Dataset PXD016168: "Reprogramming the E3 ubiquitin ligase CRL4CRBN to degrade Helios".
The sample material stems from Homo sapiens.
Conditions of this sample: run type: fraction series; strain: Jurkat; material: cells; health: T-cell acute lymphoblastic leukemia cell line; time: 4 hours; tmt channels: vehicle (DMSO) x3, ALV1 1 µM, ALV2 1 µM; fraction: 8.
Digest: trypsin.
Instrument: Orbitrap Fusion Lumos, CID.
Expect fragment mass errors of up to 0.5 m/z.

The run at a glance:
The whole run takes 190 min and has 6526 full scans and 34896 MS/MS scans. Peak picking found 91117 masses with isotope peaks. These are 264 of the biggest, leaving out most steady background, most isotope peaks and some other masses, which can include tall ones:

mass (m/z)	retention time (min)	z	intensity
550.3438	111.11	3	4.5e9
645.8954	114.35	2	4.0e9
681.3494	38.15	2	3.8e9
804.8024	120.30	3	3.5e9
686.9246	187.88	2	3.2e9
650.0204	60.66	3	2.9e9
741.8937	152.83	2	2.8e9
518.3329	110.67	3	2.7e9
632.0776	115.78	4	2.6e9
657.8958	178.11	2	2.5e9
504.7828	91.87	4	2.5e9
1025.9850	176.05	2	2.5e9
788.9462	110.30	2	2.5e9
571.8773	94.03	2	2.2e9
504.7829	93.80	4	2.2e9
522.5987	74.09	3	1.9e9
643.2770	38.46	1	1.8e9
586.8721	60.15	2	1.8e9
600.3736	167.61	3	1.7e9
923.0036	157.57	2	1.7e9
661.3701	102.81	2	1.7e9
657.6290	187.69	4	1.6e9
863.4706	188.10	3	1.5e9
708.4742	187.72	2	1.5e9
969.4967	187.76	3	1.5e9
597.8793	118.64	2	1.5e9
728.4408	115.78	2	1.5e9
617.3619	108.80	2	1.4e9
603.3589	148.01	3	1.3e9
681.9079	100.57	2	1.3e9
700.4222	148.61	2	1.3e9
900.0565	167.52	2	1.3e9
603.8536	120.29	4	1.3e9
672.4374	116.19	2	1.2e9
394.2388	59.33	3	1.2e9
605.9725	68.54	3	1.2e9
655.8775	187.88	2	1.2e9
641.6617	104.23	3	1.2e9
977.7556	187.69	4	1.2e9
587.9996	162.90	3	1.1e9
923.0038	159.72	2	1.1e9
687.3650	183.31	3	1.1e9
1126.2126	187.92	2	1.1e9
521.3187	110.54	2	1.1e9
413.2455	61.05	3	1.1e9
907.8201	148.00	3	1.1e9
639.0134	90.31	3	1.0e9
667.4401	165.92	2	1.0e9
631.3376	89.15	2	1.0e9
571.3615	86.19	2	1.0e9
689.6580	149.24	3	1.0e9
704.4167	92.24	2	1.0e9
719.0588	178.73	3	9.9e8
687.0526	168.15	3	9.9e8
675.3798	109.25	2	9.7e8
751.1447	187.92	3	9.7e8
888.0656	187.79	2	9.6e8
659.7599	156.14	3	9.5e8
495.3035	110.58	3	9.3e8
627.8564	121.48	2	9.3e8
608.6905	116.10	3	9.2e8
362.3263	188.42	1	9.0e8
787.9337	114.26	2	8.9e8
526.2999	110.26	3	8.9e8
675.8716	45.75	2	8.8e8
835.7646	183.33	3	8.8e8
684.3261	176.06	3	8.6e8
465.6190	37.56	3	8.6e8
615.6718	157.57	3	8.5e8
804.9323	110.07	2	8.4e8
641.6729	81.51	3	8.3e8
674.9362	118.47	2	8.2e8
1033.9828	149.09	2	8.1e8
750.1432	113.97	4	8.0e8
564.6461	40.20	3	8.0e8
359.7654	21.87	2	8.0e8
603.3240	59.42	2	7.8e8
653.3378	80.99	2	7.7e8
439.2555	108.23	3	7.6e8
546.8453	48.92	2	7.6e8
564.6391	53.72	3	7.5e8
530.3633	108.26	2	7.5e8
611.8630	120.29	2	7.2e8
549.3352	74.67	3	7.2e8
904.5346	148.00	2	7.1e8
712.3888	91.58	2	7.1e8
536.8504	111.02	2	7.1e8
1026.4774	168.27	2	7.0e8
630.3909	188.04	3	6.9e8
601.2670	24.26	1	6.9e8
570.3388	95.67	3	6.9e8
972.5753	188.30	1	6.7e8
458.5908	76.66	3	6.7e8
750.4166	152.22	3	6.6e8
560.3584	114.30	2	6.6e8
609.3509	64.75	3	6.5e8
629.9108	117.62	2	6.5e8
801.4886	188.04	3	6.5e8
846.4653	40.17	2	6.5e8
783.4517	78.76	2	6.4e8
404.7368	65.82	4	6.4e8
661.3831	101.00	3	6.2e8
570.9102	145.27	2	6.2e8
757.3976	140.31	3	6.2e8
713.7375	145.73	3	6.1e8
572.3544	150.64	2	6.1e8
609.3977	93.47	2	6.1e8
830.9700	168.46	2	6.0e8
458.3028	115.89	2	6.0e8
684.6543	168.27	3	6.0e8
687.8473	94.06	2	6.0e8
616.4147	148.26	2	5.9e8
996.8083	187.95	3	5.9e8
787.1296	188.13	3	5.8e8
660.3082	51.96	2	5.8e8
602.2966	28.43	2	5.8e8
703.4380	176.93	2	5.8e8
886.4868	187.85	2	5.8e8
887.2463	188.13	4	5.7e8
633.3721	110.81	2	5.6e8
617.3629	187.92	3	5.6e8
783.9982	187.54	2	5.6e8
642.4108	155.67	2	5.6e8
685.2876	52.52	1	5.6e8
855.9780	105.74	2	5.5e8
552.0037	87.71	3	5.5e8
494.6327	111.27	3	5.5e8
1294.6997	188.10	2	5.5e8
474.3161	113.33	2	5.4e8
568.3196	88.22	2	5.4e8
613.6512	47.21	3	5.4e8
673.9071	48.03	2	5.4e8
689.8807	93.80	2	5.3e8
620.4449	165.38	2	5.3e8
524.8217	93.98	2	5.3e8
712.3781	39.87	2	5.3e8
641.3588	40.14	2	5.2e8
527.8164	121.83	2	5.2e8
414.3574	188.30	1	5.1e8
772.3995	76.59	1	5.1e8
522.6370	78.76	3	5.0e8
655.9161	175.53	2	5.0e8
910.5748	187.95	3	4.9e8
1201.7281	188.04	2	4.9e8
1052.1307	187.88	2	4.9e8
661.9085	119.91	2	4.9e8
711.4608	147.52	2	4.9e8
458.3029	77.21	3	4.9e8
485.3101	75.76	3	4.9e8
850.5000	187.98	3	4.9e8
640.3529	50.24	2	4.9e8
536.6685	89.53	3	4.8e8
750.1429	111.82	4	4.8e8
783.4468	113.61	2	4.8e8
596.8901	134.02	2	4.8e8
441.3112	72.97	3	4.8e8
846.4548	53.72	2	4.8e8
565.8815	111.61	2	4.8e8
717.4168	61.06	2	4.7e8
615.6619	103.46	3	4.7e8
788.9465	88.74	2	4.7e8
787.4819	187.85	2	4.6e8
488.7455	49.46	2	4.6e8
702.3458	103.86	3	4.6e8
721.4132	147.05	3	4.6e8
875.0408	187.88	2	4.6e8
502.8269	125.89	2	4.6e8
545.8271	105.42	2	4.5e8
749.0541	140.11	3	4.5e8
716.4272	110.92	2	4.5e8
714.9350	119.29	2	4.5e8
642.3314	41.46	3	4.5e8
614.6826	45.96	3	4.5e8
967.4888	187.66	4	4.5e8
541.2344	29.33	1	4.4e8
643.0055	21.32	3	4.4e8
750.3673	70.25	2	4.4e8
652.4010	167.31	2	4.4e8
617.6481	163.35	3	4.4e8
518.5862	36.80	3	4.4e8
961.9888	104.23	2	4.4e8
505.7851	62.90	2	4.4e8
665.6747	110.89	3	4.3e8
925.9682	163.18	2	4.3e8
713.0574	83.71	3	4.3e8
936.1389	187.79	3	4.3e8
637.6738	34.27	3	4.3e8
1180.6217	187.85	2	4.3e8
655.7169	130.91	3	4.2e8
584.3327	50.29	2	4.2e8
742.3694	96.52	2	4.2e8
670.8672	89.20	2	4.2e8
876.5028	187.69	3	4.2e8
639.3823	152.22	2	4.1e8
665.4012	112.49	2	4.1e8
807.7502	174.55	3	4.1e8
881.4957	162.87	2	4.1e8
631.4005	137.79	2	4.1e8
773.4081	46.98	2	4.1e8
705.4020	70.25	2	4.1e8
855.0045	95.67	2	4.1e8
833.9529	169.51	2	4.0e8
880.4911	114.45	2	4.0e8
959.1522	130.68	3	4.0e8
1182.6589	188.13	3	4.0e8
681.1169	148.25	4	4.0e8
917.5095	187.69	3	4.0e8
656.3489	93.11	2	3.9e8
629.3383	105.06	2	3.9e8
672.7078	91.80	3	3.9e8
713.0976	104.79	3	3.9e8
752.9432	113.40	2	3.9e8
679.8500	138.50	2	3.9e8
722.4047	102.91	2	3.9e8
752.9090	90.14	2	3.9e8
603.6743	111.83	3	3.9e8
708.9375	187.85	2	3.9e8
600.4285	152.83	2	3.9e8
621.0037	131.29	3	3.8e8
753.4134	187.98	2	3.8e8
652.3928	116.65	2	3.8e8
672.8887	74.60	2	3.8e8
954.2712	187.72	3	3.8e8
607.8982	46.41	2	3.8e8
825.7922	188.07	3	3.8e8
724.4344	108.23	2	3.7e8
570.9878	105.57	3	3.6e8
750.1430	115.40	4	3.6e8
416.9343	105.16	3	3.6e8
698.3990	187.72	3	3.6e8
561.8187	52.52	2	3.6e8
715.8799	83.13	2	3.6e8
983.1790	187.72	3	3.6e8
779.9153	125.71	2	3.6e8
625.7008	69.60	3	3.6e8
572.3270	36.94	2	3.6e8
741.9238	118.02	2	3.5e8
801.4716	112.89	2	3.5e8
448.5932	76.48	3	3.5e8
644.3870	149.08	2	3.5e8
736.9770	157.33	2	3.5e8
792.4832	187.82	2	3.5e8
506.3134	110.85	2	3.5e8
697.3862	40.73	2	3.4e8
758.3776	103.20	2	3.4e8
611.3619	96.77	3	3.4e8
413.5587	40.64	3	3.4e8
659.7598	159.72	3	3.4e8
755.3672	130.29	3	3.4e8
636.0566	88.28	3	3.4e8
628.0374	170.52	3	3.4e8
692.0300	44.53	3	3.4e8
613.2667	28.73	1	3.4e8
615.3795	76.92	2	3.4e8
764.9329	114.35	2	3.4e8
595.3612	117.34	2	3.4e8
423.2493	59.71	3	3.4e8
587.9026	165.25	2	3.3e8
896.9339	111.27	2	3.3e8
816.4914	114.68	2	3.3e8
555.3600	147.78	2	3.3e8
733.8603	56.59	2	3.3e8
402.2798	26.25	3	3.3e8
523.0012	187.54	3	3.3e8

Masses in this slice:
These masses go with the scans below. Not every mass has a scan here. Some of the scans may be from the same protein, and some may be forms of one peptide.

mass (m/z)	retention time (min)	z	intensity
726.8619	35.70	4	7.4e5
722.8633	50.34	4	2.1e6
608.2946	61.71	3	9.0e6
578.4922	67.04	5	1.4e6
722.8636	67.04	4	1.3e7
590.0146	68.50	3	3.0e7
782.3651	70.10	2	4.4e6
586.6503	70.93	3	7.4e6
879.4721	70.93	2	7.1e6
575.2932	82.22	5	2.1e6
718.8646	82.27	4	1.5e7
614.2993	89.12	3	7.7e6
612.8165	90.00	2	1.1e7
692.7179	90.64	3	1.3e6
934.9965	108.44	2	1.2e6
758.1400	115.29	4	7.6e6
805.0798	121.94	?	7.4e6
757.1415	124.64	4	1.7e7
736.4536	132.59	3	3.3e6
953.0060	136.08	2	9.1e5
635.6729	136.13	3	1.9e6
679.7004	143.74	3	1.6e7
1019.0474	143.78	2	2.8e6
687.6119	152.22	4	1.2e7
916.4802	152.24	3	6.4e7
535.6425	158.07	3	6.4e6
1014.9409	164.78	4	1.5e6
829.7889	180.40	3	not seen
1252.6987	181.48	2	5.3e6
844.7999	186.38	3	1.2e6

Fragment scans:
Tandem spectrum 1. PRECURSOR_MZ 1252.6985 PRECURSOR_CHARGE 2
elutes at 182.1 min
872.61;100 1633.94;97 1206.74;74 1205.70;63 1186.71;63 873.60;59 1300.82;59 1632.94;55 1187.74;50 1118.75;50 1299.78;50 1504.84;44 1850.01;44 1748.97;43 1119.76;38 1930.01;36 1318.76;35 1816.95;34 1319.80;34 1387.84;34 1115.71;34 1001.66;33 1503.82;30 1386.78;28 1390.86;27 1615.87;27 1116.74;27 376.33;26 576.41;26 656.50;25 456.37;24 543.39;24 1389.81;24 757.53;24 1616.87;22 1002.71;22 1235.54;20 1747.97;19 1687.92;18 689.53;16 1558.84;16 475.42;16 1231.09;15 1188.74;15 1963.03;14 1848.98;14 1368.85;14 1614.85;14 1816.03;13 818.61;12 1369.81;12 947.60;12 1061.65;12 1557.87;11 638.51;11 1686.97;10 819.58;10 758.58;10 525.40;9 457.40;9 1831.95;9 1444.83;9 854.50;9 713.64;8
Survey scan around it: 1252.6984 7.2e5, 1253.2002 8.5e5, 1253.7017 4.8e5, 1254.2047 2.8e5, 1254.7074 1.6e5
Rank 1: (tmt)-LISLTDENALSGNEELTVK(tmt)
Est. probability: 0.99
Annotation:
376.33,y(1)
475.42,y(2)
576.41,y(3)
689.53,y(4)
818.61,y(5)
947.60,y(6)
1061.65,y(7)
1118.75,y(8)
1205.70,y(9)
1318.76,y(10)
1389.81,y(11)
1503.82,y(12)
1632.94,y(13)
1747.97,y(14)
1848.98,y(15)
456.37,b(2)
543.39,b(3)
656.50,b(4)
757.53,b(5)
872.61,b(6)
1001.66,b(7)
1115.71,b(8)
1186.71,b(9)
1299.78,b(10)
1386.78,b(11)
1557.87,b(13)
1686.97,b(14)
1816.03,b(15)
1614.85,y(13)-H2O
1615.87,y(13)-NH3
1831.95,y(15)-NH3
525.40,b(3)-H2O
638.51,b(4)-H2O
854.50,b(6)-H2O
1368.85,b(11)-H2O
758.58,b(5) M+1
873.60,b(6) M+1
1002.71,b(7) M+1
1116.74,b(8) M+1
1119.76,y(8) M+1
1187.74,b(9) M+1
1319.80,y(10) M+1
1616.87,y(13)-NH3 M+1

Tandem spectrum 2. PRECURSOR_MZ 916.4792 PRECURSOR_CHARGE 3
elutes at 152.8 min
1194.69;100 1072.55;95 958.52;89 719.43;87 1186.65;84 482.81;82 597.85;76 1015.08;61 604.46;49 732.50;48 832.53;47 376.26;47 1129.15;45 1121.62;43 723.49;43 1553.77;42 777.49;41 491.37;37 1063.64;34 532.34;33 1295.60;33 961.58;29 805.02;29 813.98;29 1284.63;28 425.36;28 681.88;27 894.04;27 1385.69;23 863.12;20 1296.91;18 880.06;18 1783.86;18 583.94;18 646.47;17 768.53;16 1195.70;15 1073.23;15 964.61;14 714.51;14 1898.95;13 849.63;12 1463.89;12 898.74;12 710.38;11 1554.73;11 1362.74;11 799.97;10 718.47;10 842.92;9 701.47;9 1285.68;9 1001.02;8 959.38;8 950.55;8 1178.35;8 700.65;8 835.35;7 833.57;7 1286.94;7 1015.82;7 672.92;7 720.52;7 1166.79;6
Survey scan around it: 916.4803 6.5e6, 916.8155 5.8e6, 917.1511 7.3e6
Rank 1: (tmt)-FK(tmt)DDVMPATYC(cam)EIDLDK(tmt)
Est. probability: 0.99
Annotation:
376.26,y(1)
491.37,y(2)
604.46,y(3)
719.43,y(4)
832.53,y(5)
961.58,y(6)
1121.62,y(7)
1284.63,y(8)
1385.69,y(9)
1553.77,y(11)
777.49,y(11)++
842.92,y(12)++
1783.86,y(13)
1898.95,y(14)
849.63,b(3)
425.36,b(3)++
964.61,b(4)
482.81,b(4)++
1063.64,b(5)
532.34,b(5)++
1194.69,b(6)
597.85,b(6)++
646.47,b(7)++
1362.74,b(8)
681.88,b(8)++
1463.89,b(9)
732.50,b(9)++
813.98,b(10)++
894.04,b(11)++
958.52,b(12)++
1015.08,b(13)++
1072.55,b(14)++
1129.15,b(15)++
701.47,y(4)-H2O
768.53,y(11)-H2O++
672.92,b(8)-H2O++
723.49,b(9)-H2O++
805.02,b(10)-H2O++
1166.79,a(6)
720.52,y(4) M+1
833.57,y(5) M+1
1195.70,b(6) M+1
1285.68,y(8) M+1
1554.73,y(11) M+1

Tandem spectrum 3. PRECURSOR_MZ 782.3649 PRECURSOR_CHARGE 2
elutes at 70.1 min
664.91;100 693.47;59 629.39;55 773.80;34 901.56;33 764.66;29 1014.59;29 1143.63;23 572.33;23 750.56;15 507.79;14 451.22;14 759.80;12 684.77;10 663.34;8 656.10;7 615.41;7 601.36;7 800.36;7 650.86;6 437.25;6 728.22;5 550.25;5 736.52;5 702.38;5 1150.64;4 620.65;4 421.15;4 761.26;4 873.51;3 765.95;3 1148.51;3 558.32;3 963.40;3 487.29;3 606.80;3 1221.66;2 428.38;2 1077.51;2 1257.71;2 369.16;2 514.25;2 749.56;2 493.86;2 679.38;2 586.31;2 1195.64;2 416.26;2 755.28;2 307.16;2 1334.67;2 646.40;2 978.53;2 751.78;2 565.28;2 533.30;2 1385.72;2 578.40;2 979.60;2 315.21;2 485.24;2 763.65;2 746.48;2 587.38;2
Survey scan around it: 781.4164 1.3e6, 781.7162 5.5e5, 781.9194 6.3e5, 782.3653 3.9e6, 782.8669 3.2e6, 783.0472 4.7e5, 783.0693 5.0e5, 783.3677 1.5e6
Rank 1: (tmt)-WANYHLENAGC(cam)
Est. probability: 0.99
Annotation:
307.16,y(3)
421.15,y(4)
550.25,y(5)
663.34,y(6)
800.36,y(7)
963.40,y(8)
1077.51,y(9)
1148.51,y(10)
416.26,b(1)
487.29,b(2)
601.36,b(3)
901.56,b(5)
451.22,b(5)++
1014.59,b(6)
507.79,b(6)++
1143.63,b(7)
572.33,b(7)++
1257.71,b(8)
629.39,b(8)++
664.91,b(9)++
1385.72,b(10)
693.47,b(10)++
746.48,b(4)-H2O
736.52,a(4)
873.51,a(5)
773.80,parent-H2O++

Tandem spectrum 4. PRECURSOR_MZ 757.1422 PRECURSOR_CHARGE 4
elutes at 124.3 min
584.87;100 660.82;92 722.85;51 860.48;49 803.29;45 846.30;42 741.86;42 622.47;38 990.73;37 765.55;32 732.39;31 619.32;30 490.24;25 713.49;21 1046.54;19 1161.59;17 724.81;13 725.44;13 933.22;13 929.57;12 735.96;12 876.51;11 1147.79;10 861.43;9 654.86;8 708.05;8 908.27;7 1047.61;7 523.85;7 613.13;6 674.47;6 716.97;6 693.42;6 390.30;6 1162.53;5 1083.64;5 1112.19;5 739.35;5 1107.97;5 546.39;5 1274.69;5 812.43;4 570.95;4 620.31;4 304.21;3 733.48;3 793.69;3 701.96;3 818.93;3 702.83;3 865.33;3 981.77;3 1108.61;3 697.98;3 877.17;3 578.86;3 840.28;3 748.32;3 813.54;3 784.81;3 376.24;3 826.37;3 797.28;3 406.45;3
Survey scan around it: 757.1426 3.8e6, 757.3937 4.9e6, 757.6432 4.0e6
Rank 1: (tmt)-YPALHK(tmt)PENQDIDWGALEGET(fo)R
Est. probability: 0.85
Runners-up: anything else (prob. 0.15)
Annotation:
304.21,y(2)
490.24,y(4)
619.32,y(5)
732.39,y(6)
860.48,y(8)
1046.54,y(9)
523.85,y(9)++
1161.59,y(10)
1274.69,y(11)
929.57,y(16)++
674.47,b(4)
406.45,b(5)++
697.98,b(8)++
876.51,b(11)++
933.22,b(12)++
622.47,b(12)+++
990.73,b(13)++
660.82,b(13)+++
1083.64,b(14)++
722.85,b(14)+++
1112.19,b(15)++
741.86,b(15)+++
1147.79,b(16)++
765.55,b(16)+++
584.87,b(6)++ or b(11)+++
803.29,y(7) or b(17)+++
846.30,y(20)+++ or b(18)+++
620.31,y(5) M+1
733.48,y(6) M+1
861.43,y(8) M+1
1047.61,y(9) M+1
1162.53,y(10) M+1

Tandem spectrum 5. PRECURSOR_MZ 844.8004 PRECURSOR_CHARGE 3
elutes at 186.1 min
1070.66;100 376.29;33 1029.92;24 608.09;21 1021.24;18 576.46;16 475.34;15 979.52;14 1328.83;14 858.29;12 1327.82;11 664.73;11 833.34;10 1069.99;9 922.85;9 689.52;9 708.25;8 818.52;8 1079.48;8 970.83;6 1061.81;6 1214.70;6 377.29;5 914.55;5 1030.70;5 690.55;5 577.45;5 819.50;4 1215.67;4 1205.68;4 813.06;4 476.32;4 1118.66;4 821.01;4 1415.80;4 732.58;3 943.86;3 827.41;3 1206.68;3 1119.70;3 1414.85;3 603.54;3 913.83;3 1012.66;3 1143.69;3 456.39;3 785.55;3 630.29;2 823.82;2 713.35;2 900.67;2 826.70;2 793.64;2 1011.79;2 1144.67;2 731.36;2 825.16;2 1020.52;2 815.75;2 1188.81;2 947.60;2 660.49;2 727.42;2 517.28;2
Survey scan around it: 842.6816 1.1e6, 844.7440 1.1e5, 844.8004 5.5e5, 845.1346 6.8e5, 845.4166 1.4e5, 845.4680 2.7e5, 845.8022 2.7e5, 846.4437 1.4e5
Against scan 1, this peptide measures about 28.00 Da heavier. Shared peaks include that scan's y(1), y(2), y(3), y(4), y(5), y(6), y(8) and y(9). Shifted by that mass: that scan's b(5) to 785.55, b(6) to 900.67, b(8) to 1143.69, b(9) to 1214.70, b(10) to 1327.82.
Rank 1: (tmt)-LIS(fo)LTDENALSGNEELTVK(tmt)
Est. probability: 0.55
Runners-up: (tmt)-LISLT(fo)DENALSGNEELTVK(tmt) (prob. 0.35)
Annotation under the best match:
376.29,y(1)
475.34,y(2)
576.46,y(3)
689.52,y(4)
818.52,y(5)
947.60,y(6)
1118.66,y(8)
1205.68,y(9)
603.54,y(9)++
456.39,b(2)
785.55,b(5)
900.67,b(6)
1143.69,b(8)
1214.70,b(9)
608.09,b(9)++
1327.82,b(10)
664.73,b(10)++
1414.85,b(11)
708.25,b(11)++
793.64,b(13)++
858.29,b(14)++
922.85,b(15)++
1069.99,b(18)-H2O++
1029.92,b(17)++ or y(17)-H2O++
377.29,y(1) M+1
476.32,y(2) M+1
577.45,y(3) M+1
690.55,y(4) M+1
819.50,y(5) M+1
1119.70,y(8) M+1
1144.67,b(8) M+1
1206.68,y(9) M+1
1215.67,b(9) M+1

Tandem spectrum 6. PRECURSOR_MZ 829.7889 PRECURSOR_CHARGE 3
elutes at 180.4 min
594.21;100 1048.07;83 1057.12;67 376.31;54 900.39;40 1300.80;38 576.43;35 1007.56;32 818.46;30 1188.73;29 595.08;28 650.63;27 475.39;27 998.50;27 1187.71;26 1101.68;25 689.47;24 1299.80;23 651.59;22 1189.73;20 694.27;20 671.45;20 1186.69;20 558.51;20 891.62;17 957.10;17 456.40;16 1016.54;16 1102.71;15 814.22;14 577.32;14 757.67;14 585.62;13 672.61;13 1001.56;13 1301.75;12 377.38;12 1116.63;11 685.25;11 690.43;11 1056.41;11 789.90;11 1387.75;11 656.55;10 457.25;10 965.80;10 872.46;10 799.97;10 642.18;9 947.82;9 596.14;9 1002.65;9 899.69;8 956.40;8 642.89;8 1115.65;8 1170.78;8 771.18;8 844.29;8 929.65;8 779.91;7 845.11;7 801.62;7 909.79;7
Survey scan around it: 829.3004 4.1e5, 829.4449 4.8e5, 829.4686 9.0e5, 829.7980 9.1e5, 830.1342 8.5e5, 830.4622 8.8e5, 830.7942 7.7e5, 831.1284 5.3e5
Compared with scan 1, the neutral mass is about 17.04 Da lighter. Shared peaks include that scan's b(8), b(9), b(10), y(1), y(2), y(3), y(4) and y(5). Moved by the same mass: scan 1's y(8) to 1101.68, y(9) to 1188.73.
Rank 1: (tmt)-LISLTDENALSGN(-nh3)EELTVK(tmt)
Est. probability: 0.70
Runners-up: anything else (prob. 0.30)
Annotation:
376.31,y(1)
475.39,y(2)
576.43,y(3)
689.47,y(4)
818.46,y(5)
1101.68,y(8)
1188.73,y(9)
1016.54,y(17)++
456.40,b(2)
656.55,b(4)
757.67,b(5)
872.46,b(6)
1001.56,b(7)
1115.65,b(8)
1186.69,b(9)
594.21,b(9)++
1299.80,b(10)
650.63,b(10)++
694.27,b(11)++
771.18,b(13)++
900.39,b(15)++
956.40,b(16)++
671.45,y(4)-H2O
801.62,y(5)-NH3
929.65,y(6)-H2O
1170.78,y(9)-H2O
558.51,b(8)++ or y(3)-H2O
377.38,y(1) M+1
577.32,y(3) M+1
690.43,y(4) M+1
1002.65,b(7) M+1
1102.71,y(8) M+1
1189.73,y(9) M+1

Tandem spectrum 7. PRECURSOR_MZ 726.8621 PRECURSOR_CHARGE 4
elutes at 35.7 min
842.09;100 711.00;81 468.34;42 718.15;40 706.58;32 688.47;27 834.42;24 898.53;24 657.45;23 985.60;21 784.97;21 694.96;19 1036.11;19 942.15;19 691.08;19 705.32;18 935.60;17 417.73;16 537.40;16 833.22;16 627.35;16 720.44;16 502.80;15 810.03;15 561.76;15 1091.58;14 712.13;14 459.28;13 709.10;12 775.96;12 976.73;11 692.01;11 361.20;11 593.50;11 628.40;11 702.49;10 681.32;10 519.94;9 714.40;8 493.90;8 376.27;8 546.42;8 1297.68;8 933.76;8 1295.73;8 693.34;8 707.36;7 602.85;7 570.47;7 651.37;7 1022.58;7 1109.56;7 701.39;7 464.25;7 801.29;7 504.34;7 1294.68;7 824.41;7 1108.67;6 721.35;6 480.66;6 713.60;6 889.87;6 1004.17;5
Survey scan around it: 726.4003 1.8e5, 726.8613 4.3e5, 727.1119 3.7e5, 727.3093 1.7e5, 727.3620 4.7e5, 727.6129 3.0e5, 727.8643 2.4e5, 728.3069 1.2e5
Rank 1: (tmt)-SM(ox)EQLTSSLNEGENTHM(ox)IHQK(tmt)
Est. probability: 0.99
Annotation:
376.27,y(1)
504.34,y(2)
519.94,y(6)++
570.47,y(7)++
627.35,y(8)++
720.44,y(10)++
480.66,y(10)+++
784.97,y(11)++
842.09,y(12)++
561.76,y(12)+++
898.53,y(13)++
942.15,y(14)++
985.60,y(15)++
657.45,y(15)+++
1036.11,y(16)++
1294.68,y(20)++
464.25,b(2)
834.42,b(5)
935.60,b(6)
468.34,b(6)++
1022.58,b(7)
1109.56,b(8)
775.96,y(11)-H2O++
1091.58,b(8)-H2O
693.34,a(4)

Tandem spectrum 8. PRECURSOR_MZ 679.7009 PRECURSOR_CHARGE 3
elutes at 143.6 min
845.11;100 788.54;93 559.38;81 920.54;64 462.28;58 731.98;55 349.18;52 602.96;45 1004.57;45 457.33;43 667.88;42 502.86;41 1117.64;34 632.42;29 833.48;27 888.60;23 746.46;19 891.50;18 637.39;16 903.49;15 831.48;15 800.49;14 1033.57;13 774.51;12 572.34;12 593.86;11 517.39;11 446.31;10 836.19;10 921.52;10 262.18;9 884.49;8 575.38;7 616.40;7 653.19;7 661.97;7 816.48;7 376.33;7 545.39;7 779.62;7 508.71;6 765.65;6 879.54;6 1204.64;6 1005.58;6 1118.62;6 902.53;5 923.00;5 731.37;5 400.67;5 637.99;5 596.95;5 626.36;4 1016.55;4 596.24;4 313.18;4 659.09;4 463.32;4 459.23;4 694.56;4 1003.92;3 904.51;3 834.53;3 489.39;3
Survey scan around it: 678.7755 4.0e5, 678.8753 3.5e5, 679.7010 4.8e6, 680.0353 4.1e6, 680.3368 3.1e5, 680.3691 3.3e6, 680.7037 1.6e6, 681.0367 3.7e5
Rank 1: (tmt)-TTLADC(cam)LISSNGIISSR
Est. probability: 0.99
Annotation:
262.18,y(2)
349.18,y(3)
462.28,y(4)
575.38,y(5)
632.42,y(6)
746.46,y(7)
833.48,y(8)
920.54,y(9)
1033.57,y(10)
545.39,b(3)
616.40,b(4)
731.37,b(5)
891.50,b(6)
446.31,b(6)++
1004.57,b(7)
502.86,b(7)++
1117.64,b(8)
559.38,b(8)++
1204.64,b(9)
602.96,b(9)++
731.98,b(12)++
788.54,b(13)++
845.11,b(14)++
888.60,b(15)++
816.48,y(8)-NH3
902.53,y(9)-H2O
903.49,y(9)-NH3
1016.55,y(10)-NH3
593.86,b(9)-H2O++
637.39,b(10)-H2O++
694.56,b(11)-H2O++
779.62,b(13)-H2O++
836.19,b(14)-H2O++
879.54,b(15)-H2O++
923.00,b(16)-H2O++
517.39,a(3) or y(10)++
463.32,y(4) M+1
834.53,y(8) M+1
904.51,y(9)-NH3 M+1
921.52,y(9) M+1
1005.58,b(7) M+1
1118.62,b(8) M+1

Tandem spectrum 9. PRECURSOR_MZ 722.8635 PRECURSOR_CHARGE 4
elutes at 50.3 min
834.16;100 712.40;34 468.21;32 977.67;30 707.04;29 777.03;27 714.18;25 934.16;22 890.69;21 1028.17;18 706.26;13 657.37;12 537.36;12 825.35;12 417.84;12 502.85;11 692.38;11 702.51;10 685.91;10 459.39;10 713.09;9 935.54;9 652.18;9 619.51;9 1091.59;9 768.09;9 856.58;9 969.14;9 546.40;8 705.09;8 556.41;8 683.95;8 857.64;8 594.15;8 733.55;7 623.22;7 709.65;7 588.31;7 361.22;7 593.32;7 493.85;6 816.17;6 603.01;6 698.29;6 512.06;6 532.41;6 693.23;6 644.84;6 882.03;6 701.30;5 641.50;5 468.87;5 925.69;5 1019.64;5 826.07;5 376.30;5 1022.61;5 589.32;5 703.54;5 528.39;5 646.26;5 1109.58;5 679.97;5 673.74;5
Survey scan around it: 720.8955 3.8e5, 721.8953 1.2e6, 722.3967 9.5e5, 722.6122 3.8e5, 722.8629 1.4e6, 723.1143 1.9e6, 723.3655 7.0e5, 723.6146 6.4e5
Compared with scan 7, the neutral mass is about 15.99 Da lighter. Recurring here: scan 7's b(6), b(6)++, b(8) and y(1). Moved by the same mass, divided by the ion's charge: that scan's y(8)++ to 619.51, y(10)++ to 712.40, y(11)++ to 777.03, y(12)++ to 834.16, y(12)+++ to 556.41.
Rank 1: (tmt)-SM(ox)EQLTSSLNEGENTHMIHQK(tmt)
Est. probability: 0.99
Annotation:
376.30,y(1)
641.50,y(3)
619.51,y(8)++
712.40,y(10)++
777.03,y(11)++
834.16,y(12)++
556.41,y(12)+++
890.69,y(13)++
977.67,y(15)++
652.18,y(15)+++
1028.17,y(16)++
685.91,y(16)+++
593.32,b(3)
935.54,b(6)
468.21,b(6)++
1109.58,b(8)
733.55,b(11)++
768.09,y(11)-H2O++
1091.59,b(8)-H2O
934.16,y(14)++ or b(15)++

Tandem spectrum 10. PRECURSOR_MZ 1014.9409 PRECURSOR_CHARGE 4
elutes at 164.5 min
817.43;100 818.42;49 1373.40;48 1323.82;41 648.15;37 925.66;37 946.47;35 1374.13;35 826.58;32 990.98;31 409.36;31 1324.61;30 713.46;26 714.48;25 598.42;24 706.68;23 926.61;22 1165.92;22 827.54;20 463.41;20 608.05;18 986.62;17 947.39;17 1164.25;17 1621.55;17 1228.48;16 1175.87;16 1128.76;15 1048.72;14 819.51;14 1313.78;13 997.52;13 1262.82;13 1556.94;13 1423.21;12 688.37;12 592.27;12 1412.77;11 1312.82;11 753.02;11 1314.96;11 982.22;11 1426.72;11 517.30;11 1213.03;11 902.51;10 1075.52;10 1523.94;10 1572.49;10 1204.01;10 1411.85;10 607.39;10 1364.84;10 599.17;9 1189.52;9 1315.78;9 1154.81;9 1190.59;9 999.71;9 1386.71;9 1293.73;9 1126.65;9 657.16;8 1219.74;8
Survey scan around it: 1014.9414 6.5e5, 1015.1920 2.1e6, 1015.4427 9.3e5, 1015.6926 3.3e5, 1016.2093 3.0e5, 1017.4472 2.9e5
Rank 1: (tmt)-WTPVIVSNSVVS(ph)EEEEEEAEEGENEEPQC(cam)QER
Est. probability: 0.75
Runners-up: (tmt)-WTPVIVSNS(ph)VVSEEEEEEAEEGENEEPQC(cam)QER (prob. 0.05); anything else (prob. 0.20)
Annotation under the best match:
592.27,y(4)
817.43,y(6)
409.36,y(6)++
946.47,y(7)
1075.52,y(8)
1189.52,y(9)
688.37,y(11)++
753.02,y(12)++
982.22,y(16)++
1323.82,y(21)++
1373.40,y(22)++
517.30,b(2)
713.46,b(4)
826.58,b(5)
925.66,b(6)
1126.65,b(8)
1312.82,b(10)
1411.85,b(11)
1228.48,b(20)-H3PO4++
818.42,y(6) M+1
827.54,b(5) M+1
926.61,b(6) M+1
947.39,y(7) M+1

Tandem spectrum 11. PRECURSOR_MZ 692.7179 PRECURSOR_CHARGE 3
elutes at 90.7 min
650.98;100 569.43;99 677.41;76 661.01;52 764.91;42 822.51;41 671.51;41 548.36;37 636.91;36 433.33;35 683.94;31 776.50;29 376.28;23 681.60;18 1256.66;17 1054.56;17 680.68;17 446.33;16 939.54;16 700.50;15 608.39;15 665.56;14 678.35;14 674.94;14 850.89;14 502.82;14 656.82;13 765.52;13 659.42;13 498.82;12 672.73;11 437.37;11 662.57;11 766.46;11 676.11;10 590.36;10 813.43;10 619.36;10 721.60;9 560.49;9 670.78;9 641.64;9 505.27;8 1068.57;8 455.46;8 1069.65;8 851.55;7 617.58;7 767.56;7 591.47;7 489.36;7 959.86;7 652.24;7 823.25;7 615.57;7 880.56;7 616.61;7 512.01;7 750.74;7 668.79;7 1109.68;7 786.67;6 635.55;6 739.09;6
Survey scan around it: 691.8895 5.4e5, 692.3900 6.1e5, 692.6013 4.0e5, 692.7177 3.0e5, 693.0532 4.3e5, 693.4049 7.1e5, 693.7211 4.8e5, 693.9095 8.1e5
Rank 1: (tmt)-IQHLSTIDYVEDGK(tmt)
Est. probability: 0.99
Annotation:
376.28,y(1)
433.33,y(2)
548.36,y(3)
677.41,y(4)
776.50,y(5)
939.54,y(6)
1054.56,y(7)
608.39,b(3)
721.60,b(4)
455.46,b(6)++
512.01,b(7)++
569.43,b(8)++
650.98,b(9)++
700.50,b(10)++
764.91,b(11)++
822.51,b(12)++
850.89,b(13)++
659.42,y(4)-H2O
590.36,b(3)-H2O
502.82,b(7)-H2O++
560.49,b(8)-H2O++
813.43,b(12)-H2O++

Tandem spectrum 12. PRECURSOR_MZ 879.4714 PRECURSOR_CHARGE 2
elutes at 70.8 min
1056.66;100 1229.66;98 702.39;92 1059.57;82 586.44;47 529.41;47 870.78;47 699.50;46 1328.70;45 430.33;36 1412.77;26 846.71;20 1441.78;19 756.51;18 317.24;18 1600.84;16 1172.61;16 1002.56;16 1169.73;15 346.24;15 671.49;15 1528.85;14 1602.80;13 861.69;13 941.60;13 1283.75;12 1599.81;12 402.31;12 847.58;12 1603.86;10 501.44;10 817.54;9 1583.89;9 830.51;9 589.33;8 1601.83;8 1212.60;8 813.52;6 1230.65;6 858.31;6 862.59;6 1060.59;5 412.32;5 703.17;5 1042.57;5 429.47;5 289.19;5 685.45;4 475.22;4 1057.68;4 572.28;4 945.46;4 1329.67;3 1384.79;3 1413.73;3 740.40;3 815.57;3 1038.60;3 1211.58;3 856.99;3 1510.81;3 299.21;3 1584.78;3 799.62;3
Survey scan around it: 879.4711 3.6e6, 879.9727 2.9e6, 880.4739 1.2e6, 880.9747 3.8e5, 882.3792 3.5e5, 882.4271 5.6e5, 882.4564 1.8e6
Rank 1: (tmt)-SLVGIGGQDLNEGNR
Est. probability: 0.99
Annotation:
289.19,y(2)
346.24,y(3)
475.22,y(4)
589.33,y(5)
702.39,y(6)
817.54,y(7)
945.46,y(8)
1002.56,y(9)
1059.57,y(10)
1172.61,y(11)
1229.66,y(12)
1328.70,y(13)
1441.78,y(14)
317.24,b(1)
430.33,b(2)
529.41,b(3)
586.44,b(4)
699.50,b(5)
756.51,b(6)
813.52,b(7)
941.60,b(8)
1056.66,b(9)
1169.73,b(10)
1283.75,b(11)
1412.77,b(12)
1583.89,b(14)
572.28,y(5)-NH3
685.45,y(6)-NH3
1042.57,y(10)-NH3
1211.58,y(12)-H2O
1212.60,y(12)-NH3
412.32,b(2)-H2O
1038.60,b(9)-H2O
402.31,a(2)
501.44,a(3)
671.49,a(5)
1384.79,a(12)
870.78,parent-H2O++
1057.68,b(9) M+1
1060.59,y(10) M+1
1230.65,y(12) M+1
1329.67,y(13) M+1
1413.73,b(12) M+1
1584.78,b(14) M+1

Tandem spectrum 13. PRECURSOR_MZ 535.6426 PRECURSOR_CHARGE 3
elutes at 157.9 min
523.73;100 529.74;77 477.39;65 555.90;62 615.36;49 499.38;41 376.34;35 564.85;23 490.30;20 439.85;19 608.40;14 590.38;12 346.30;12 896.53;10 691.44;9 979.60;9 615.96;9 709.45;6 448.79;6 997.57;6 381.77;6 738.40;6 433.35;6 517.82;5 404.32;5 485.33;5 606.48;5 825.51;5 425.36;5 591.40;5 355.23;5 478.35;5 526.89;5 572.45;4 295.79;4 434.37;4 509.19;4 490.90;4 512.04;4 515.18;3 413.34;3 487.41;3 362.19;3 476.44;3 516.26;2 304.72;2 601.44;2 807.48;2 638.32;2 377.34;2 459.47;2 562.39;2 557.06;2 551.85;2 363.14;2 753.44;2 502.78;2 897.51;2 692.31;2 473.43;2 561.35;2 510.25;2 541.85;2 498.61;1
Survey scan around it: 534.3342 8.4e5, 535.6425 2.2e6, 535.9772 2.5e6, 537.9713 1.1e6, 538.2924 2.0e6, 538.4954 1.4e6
Rank 1: (tmt)-TFLFSATMTK(tmt)
Est. probability: 0.99
Annotation:
376.34,y(1)
477.39,y(2)
608.40,y(3)
304.72,y(3)++
709.45,y(4)
355.23,y(4)++
738.40,b(4)
825.51,b(5)
413.34,b(5)++
896.53,b(6)
448.79,b(6)++
997.57,b(7)
499.38,b(7)++
615.36,b(9)++
590.38,y(3)-H2O
691.44,y(4)-H2O
807.48,b(5)-H2O
439.85,b(6)-H2O++
979.60,b(7)-H2O
490.30,b(7)-H2O++
529.74,parent-H2O+++
377.34,y(1) M+1
692.31,y(4)-H2O M+1
897.51,b(6) M+1

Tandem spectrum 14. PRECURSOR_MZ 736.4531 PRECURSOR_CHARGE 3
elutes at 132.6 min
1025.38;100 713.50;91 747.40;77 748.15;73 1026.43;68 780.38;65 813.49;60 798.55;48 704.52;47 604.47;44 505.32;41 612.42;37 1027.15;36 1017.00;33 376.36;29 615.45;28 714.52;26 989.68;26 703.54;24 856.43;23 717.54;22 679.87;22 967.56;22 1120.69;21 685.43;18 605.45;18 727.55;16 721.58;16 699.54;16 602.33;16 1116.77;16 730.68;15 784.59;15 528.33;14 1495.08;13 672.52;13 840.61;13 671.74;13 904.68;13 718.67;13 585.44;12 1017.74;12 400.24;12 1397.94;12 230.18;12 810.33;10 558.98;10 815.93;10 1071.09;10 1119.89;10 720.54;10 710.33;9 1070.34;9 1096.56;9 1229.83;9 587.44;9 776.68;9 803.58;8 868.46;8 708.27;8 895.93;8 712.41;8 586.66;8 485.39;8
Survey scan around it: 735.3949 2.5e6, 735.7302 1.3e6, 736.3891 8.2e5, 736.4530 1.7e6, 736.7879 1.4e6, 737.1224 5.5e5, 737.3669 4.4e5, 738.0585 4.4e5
Rank 1: (tmt)-GLQGQPPALFK(tmt)PQLVR
Est. probability: 0.99
Annotation:
612.42,y(5)
485.39,y(6)++
1116.77,y(7)
558.98,y(7)++
1229.83,y(8)
615.45,y(8)++
1397.94,y(10)
699.54,y(10)++
1495.08,y(11)
748.15,y(11)++
840.61,y(13)++
904.68,y(14)++
400.24,b(2)
528.33,b(3)
585.44,b(4)
713.50,b(5)
810.33,b(6)
798.55,b(11)++
967.56,b(14)++
1017.00,b(15)++
685.43,a(5)
730.68,parent-H2O+++
714.52,b(5) M+1

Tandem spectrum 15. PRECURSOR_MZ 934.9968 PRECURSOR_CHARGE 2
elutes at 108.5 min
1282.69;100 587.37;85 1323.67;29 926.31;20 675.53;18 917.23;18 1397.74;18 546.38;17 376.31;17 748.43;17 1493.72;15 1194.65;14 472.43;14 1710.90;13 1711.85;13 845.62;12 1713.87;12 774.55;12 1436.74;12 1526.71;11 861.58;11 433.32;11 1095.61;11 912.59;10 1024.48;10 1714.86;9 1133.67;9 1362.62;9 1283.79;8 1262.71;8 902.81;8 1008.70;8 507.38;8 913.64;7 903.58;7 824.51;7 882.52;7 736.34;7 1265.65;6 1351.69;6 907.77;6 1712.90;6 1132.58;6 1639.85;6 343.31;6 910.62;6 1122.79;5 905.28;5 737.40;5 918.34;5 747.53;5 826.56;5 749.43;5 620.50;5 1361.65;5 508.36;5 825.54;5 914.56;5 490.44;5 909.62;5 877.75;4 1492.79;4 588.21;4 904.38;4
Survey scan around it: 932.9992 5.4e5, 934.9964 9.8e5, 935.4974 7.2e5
Rank 1: (tmt)-LEN(deam)C(cam)NYAVELGK(tmt)
Est. probability: 0.80
Runners-up: (tmt)-IEN(deam)C(cam)NYAVELGK(tmt) (prob. 0.20)
Annotation under the best match:
376.31,y(1)
433.32,y(2)
546.38,y(3)
675.53,y(4)
774.55,y(5)
845.62,y(6)
1008.70,y(7)
1122.79,y(8)
1282.69,y(9)
1397.74,y(10)
1526.71,y(11)
343.31,b(1)
472.43,b(2)
587.37,b(3)
747.53,b(4)
861.58,b(5)
1024.48,b(6)
1095.61,b(7)
1194.65,b(8)
1323.67,b(9)
1436.74,b(10)
1493.72,b(11)
1265.65,y(9)-NH3
926.31,parent-H2O++
588.21,b(3) M+1
1283.79,y(9) M+1

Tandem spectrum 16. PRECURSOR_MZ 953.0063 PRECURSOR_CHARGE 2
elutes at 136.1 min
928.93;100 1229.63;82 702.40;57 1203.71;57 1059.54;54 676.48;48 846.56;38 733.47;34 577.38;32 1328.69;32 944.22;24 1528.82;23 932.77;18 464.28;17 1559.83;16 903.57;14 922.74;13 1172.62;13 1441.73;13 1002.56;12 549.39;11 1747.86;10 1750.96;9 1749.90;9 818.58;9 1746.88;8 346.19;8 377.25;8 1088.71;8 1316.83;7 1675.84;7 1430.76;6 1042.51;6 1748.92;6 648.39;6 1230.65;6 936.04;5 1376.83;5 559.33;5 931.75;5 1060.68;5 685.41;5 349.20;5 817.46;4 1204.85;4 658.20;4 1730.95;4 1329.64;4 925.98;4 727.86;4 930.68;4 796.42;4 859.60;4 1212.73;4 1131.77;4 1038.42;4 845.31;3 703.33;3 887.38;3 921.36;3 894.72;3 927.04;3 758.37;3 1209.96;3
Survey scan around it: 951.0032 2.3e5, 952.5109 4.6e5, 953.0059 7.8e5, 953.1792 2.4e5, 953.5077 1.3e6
Against scan 12, the neutral mass is about 147.07 Da heavier. Shared peaks include that scan's y(6), y(7), y(9), y(10), y(11), y(12), y(13) and y(14). Shifted by that mass: scan 12's b(1) to 464.28 (b(2) here), b(2) to 577.38 (b(3) here), b(3) to 676.48 (b(4) here), b(4) to 733.47 (b(5) here), b(5) to 846.56 (b(6) here).
Rank 1: (tmt)-FSLVGIGGQDLNEGNR
Est. probability: 0.99
Annotation:
346.19,y(3)
702.40,y(6)
817.46,y(7)
1002.56,y(9)
1059.54,y(10)
1172.62,y(11)
1229.63,y(12)
1328.69,y(13)
1441.73,y(14)
1528.82,y(15)
377.25,b(1)
464.28,b(2)
577.38,b(3)
676.48,b(4)
733.47,b(5)
846.56,b(6)
903.57,b(7)
1088.71,b(9)
1203.71,b(10)
1316.83,b(11)
1430.76,b(12)
1559.83,b(13)
1730.95,b(15)
685.41,y(6)-NH3
1042.51,y(10)-NH3
1212.73,y(12)-NH3
559.33,b(3)-H2O
349.20,a(1)
549.39,a(3)
648.39,a(4)
818.58,a(6)
944.22,parent-H2O++
703.33,y(6) M+1
1204.85,b(10) M+1
1230.65,y(12) M+1
1329.64,y(13) M+1

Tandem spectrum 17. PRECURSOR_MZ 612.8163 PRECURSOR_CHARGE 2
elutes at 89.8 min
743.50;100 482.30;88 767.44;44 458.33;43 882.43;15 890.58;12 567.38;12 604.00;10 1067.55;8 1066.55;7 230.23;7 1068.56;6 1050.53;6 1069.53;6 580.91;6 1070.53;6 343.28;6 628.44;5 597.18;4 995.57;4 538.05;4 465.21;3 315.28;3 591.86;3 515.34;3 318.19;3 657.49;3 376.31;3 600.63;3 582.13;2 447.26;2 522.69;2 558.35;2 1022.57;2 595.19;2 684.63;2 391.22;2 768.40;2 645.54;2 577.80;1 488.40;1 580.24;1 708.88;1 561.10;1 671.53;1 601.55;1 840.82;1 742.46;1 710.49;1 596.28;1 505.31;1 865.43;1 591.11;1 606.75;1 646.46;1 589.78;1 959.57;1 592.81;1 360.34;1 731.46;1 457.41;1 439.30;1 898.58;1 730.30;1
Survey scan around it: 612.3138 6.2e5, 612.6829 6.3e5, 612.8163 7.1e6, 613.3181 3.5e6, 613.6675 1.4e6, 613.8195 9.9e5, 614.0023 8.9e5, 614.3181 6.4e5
Rank 1: (tmt)-IDGLDFC(cam)R
Est. probability: 0.99
Annotation:
482.30,y(3)
597.18,y(4)
767.44,y(6)
882.43,y(7)
343.28,b(1)
458.33,b(2)
515.34,b(3)
628.44,b(4)
743.50,b(5)
890.58,b(6)
1050.53,b(7)
318.19,y(2)-NH3
465.21,y(3)-NH3
315.28,a(1)
604.00,parent-H2O++
768.40,y(6) M+1

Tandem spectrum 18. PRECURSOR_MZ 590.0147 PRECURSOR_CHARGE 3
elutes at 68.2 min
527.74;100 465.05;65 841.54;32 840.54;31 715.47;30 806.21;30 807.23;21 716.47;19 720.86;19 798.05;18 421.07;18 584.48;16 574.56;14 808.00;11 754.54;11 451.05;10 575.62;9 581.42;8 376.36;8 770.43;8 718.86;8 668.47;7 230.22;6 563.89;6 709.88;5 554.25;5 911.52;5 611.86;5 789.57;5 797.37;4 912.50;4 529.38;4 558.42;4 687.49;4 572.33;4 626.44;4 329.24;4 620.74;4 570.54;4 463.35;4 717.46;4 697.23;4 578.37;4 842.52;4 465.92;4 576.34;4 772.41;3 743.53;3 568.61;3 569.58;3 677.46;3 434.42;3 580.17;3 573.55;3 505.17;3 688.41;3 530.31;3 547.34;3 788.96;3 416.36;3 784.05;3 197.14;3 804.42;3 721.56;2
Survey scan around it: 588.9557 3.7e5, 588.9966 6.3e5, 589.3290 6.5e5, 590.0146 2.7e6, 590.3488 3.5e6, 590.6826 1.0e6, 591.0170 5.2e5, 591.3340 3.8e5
Rank 1: (tmt)-VSLGEGRPPVLTASR
Est. probability: 0.99
Annotation:
547.34,y(5)
743.53,y(7)
840.54,y(8)
421.07,y(8)++
527.74,y(10)++
720.86,y(14)++
329.24,b(1)
715.47,b(5)
772.41,b(6)
465.05,b(7)++

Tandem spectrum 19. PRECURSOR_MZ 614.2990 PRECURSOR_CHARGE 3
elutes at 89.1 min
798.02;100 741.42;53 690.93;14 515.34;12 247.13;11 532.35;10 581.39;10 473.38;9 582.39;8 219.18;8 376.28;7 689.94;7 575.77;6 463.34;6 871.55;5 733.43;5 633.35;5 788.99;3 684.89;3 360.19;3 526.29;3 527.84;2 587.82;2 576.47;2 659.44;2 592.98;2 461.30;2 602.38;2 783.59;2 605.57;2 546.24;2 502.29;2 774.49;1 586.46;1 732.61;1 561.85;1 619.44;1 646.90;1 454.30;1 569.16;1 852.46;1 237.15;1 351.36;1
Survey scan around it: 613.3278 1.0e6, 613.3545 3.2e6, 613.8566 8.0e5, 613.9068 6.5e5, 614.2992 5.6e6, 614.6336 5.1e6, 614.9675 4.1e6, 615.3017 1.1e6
Rank 1: VFITDDFHDM(ox)MPK(tmt)
Est. probability: 0.75
Runners-up: VFITDDFHDMM(ox)PK(tmt) (prob. 0.25)
Annotation under the best match:
376.28,y(1)
473.38,y(2)
575.77,y(7)++
633.35,y(8)++
690.93,y(9)++
741.42,y(10)++
798.02,y(11)++
532.35,y(11)+++
871.55,y(12)++
581.39,y(12)+++
247.13,b(2)
360.19,b(3)
684.89,b(11)++
788.99,y(11)-H2O++
219.18,a(2)

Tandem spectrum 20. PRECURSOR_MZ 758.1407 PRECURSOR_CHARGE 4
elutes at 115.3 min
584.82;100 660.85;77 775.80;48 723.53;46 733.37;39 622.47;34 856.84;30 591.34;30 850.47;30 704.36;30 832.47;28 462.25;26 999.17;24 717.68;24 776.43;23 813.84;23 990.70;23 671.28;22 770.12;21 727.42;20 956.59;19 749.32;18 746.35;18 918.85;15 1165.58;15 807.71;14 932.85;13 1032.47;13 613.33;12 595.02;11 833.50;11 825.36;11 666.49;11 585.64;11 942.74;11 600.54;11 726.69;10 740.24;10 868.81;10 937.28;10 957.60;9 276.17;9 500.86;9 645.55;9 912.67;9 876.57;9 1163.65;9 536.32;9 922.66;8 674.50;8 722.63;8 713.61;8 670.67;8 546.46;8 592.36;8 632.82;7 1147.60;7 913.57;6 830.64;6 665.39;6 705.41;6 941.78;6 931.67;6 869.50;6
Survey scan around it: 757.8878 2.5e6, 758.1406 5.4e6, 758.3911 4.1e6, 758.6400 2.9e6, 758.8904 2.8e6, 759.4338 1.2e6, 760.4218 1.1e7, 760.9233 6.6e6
Against scan 4, this peptide measures about 3.99 Da heavier. The peaks in common include scan 4's b(4), b(11)++, b(12)+++, b(13)++ and b(13)+++. Shifted by that mass, divided by the ion's charge: that scan's y(10) to 1165.58, y(16)++ to 931.67.
Rank 1: (tmt)-YPALHK(tmt)PENQDIDW(diox)GALEGETR
Est. probability: 0.90
Annotation:
276.17,y(2)
462.25,y(4)
591.34,y(5)
704.36,y(6)
832.47,y(8)
1165.58,y(10)
931.67,y(16)++
674.50,b(4)
876.57,b(11)++
622.47,b(12)+++
990.70,b(13)++
660.85,b(13)+++
733.37,b(14)+++
1163.65,b(16)++
776.43,b(16)+++
856.84,b(18)+++
1147.60,y(10)-H2O
584.82,b(6)++ or b(11)+++
592.36,y(5) M+1
705.41,y(6) M+1
833.50,y(8) M+1

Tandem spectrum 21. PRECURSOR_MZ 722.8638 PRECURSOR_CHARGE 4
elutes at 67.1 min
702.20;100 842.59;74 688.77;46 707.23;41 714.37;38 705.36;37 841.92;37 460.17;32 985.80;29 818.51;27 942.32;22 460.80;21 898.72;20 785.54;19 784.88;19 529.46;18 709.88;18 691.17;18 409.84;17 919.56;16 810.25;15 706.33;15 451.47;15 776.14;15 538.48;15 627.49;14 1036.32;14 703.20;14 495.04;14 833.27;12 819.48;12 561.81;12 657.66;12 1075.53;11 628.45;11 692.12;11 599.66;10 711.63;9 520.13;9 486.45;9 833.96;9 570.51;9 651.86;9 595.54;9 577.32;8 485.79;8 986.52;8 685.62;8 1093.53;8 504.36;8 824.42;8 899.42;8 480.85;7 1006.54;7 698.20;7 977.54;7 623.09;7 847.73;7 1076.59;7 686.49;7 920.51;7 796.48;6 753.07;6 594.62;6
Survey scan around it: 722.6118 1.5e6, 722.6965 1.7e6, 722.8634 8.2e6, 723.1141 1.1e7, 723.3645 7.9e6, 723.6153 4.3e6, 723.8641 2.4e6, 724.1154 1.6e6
Compared with scan 7, this peptide measures about 15.99 Da lighter. The peaks in common include scan 7's y(8)++, y(10)+++, y(11)++, y(12)++, y(13)++, y(14)++, y(15)+++ and y(16)++. Moved by the same mass: scan 7's b(6) to 919.56, b(7) to 1006.54, b(8) to 1093.53.
Rank 1: (tmt)-SMEQLTSSLNEGENTHM(ox)IHQK(tmt)
Est. probability: 0.99
Annotation:
504.36,y(2)
570.51,y(7)++
627.49,y(8)++
480.85,y(10)+++
784.88,y(11)++
841.92,y(12)++
898.72,y(13)++
599.66,y(13)+++
942.32,y(14)++
657.66,y(15)+++
1036.32,y(16)++
577.32,b(3)
705.36,b(4)
919.56,b(6)
1006.54,b(7)
1093.53,b(8)
486.45,y(2)-H2O
1075.53,b(8)-H2O
818.51,b(5) or b(13)++
985.80,y(15)++ or b(16)-H2O++
706.33,b(4) M+1
920.51,b(6) M+1

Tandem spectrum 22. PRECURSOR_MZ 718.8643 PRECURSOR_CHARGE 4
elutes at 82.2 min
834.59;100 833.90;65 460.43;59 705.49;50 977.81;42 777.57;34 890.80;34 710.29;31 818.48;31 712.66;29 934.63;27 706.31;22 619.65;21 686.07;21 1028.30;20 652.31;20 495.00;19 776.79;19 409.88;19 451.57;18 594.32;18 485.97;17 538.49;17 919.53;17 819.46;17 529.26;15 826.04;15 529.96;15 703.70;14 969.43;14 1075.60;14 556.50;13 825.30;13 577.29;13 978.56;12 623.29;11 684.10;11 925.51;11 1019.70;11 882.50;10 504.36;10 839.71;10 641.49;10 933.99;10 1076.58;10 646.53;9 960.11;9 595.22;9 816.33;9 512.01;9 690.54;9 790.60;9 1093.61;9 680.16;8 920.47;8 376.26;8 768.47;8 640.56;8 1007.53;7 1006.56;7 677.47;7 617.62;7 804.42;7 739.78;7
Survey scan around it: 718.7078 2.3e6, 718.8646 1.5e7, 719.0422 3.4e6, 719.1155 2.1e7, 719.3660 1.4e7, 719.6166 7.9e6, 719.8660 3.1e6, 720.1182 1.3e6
Against scan 9, this peptide measures about 16.00 Da lighter. Recurring here: that scan's y(1), y(3), y(10)++, y(12)++, y(13)++, y(15)++ and y(16)++. Shifted by that mass, divided by the ion's charge: that scan's b(3) to 577.29, b(6) to 919.53, b(6)++ to 460.43, b(8) to 1093.61.
Rank 1: (tmt)-SMEQLTSSLNEGENTHMIHQK(tmt)
Est. probability: 0.99
Annotation:
376.26,y(1)
504.36,y(2)
641.49,y(3)
512.01,y(6)++
684.10,y(9)++
712.66,y(10)++
833.90,y(12)++
890.80,y(13)++
933.99,y(14)++
977.81,y(15)++
1028.30,y(16)++
577.29,b(3)
705.49,b(4)
919.53,b(6)
460.43,b(6)++
1006.56,b(7)
1093.61,b(8)
677.47,a(4)
623.29,y(14)+++ or y(3)-H2O
818.48,b(5) or b(13)++
1075.60,b(8)-H2O or y(17)-H2O++
706.31,b(4) M+1
920.47,b(6) M+1

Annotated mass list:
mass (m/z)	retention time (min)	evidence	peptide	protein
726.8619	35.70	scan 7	(tmt)-SM(ox)EQLTSSLNEGENTHM(ox)IHQK(tmt)	EFL1
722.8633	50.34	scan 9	(tmt)-SM(ox)EQLTSSLNEGENTHMIHQK(tmt)	EFL1
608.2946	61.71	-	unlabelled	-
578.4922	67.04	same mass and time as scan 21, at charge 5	(tmt)-SMEQLTSSLNEGENTHM(ox)IHQK(tmt)	EFL1
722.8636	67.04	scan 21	(tmt)-SMEQLTSSLNEGENTHM(ox)IHQK(tmt)	EFL1
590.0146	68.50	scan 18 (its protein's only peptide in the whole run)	(tmt)-VSLGEGRPPVLTASR	ARMC8 (rests on one peptide)
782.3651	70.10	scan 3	(tmt)-WANYHLENAGC(cam)	LCP1
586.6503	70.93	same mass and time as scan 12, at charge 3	(tmt)-SLVGIGGQDLNEGNR	LCP1
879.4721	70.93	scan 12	(tmt)-SLVGIGGQDLNEGNR	LCP1
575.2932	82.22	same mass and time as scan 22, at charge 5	(tmt)-SMEQLTSSLNEGENTHMIHQK(tmt)	EFL1
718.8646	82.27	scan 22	(tmt)-SMEQLTSSLNEGENTHMIHQK(tmt)	EFL1
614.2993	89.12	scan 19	VFITDDFHDM(ox)MPK(tmt) (site uncertain)	HSP90B1
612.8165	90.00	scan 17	(tmt)-IDGLDFC(cam)R	KAT6A
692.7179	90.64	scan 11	(tmt)-IQHLSTIDYVEDGK(tmt)	FRMD8
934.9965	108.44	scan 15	(tmt)-LEN(deam)C(cam)NYAVELGK(tmt) (I or L uncertain)	LCP1 (or a close relative)
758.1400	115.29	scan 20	(tmt)-YPALHK(tmt)PENQDIDW(diox)GALEGETR	LCP1
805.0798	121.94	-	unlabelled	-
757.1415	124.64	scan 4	(tmt)-YPALHK(tmt)PENQDIDWGALEGET(fo)R	LCP1
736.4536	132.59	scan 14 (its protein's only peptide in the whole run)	(tmt)-GLQGQPPALFK(tmt)PQLVR	AP5B1 (rests on one peptide)
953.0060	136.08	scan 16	(tmt)-FSLVGIGGQDLNEGNR	LCP1
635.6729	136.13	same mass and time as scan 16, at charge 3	(tmt)-FSLVGIGGQDLNEGNR	LCP1
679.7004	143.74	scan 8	(tmt)-TTLADC(cam)LISSNGIISSR	EFL1
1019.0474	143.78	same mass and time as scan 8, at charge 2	(tmt)-TTLADC(cam)LISSNGIISSR	EFL1
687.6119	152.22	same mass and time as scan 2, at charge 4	(tmt)-FK(tmt)DDVMPATYC(cam)EIDLDK(tmt)	TM9SF3
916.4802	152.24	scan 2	(tmt)-FK(tmt)DDVMPATYC(cam)EIDLDK(tmt)	TM9SF3
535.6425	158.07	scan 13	(tmt)-TFLFSATMTK(tmt)	DDX47
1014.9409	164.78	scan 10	(tmt)-WTPVIVSNSVVS(ph)EEEEEEAEEGENEEPQC(cam)QER (uncertain)	KAT6A, if the peptide is right
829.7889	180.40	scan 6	(tmt)-LISLTDENALSGN(-nh3)EELTVK(tmt) (uncertain)	HSP90B1, if the peptide is right
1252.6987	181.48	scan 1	(tmt)-LISLTDENALSGNEELTVK(tmt)	HSP90B1
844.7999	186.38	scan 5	(tmt)-LIS(fo)LTDENALSGNEELTVK(tmt) (site uncertain)	HSP90B1

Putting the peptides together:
- Scans 1, 5 and 19: 2 peptides of Endoplasmin (HSP90B1, P14625). These scans cover residues 117-135 and 416-428 of its 803 residues. Scan 6 may belong here too.
- Scans 3, 4, 12, 15, 16 and 20: 5 peptides of Plastin-2 (LCP1, P13796). These scans cover residues 273-283, 374-395, 457-468 and 473-488 of its 627 residues. 1 of the peptides could also come from a close relative.
- Scans 7, 8, 9, 21 and 22: 2 peptides of Elongation factor-like GTPase 1 (EFL1, Q7Z2Z2). These scans cover residues 33-49 and 775-795 of its 1120 residues.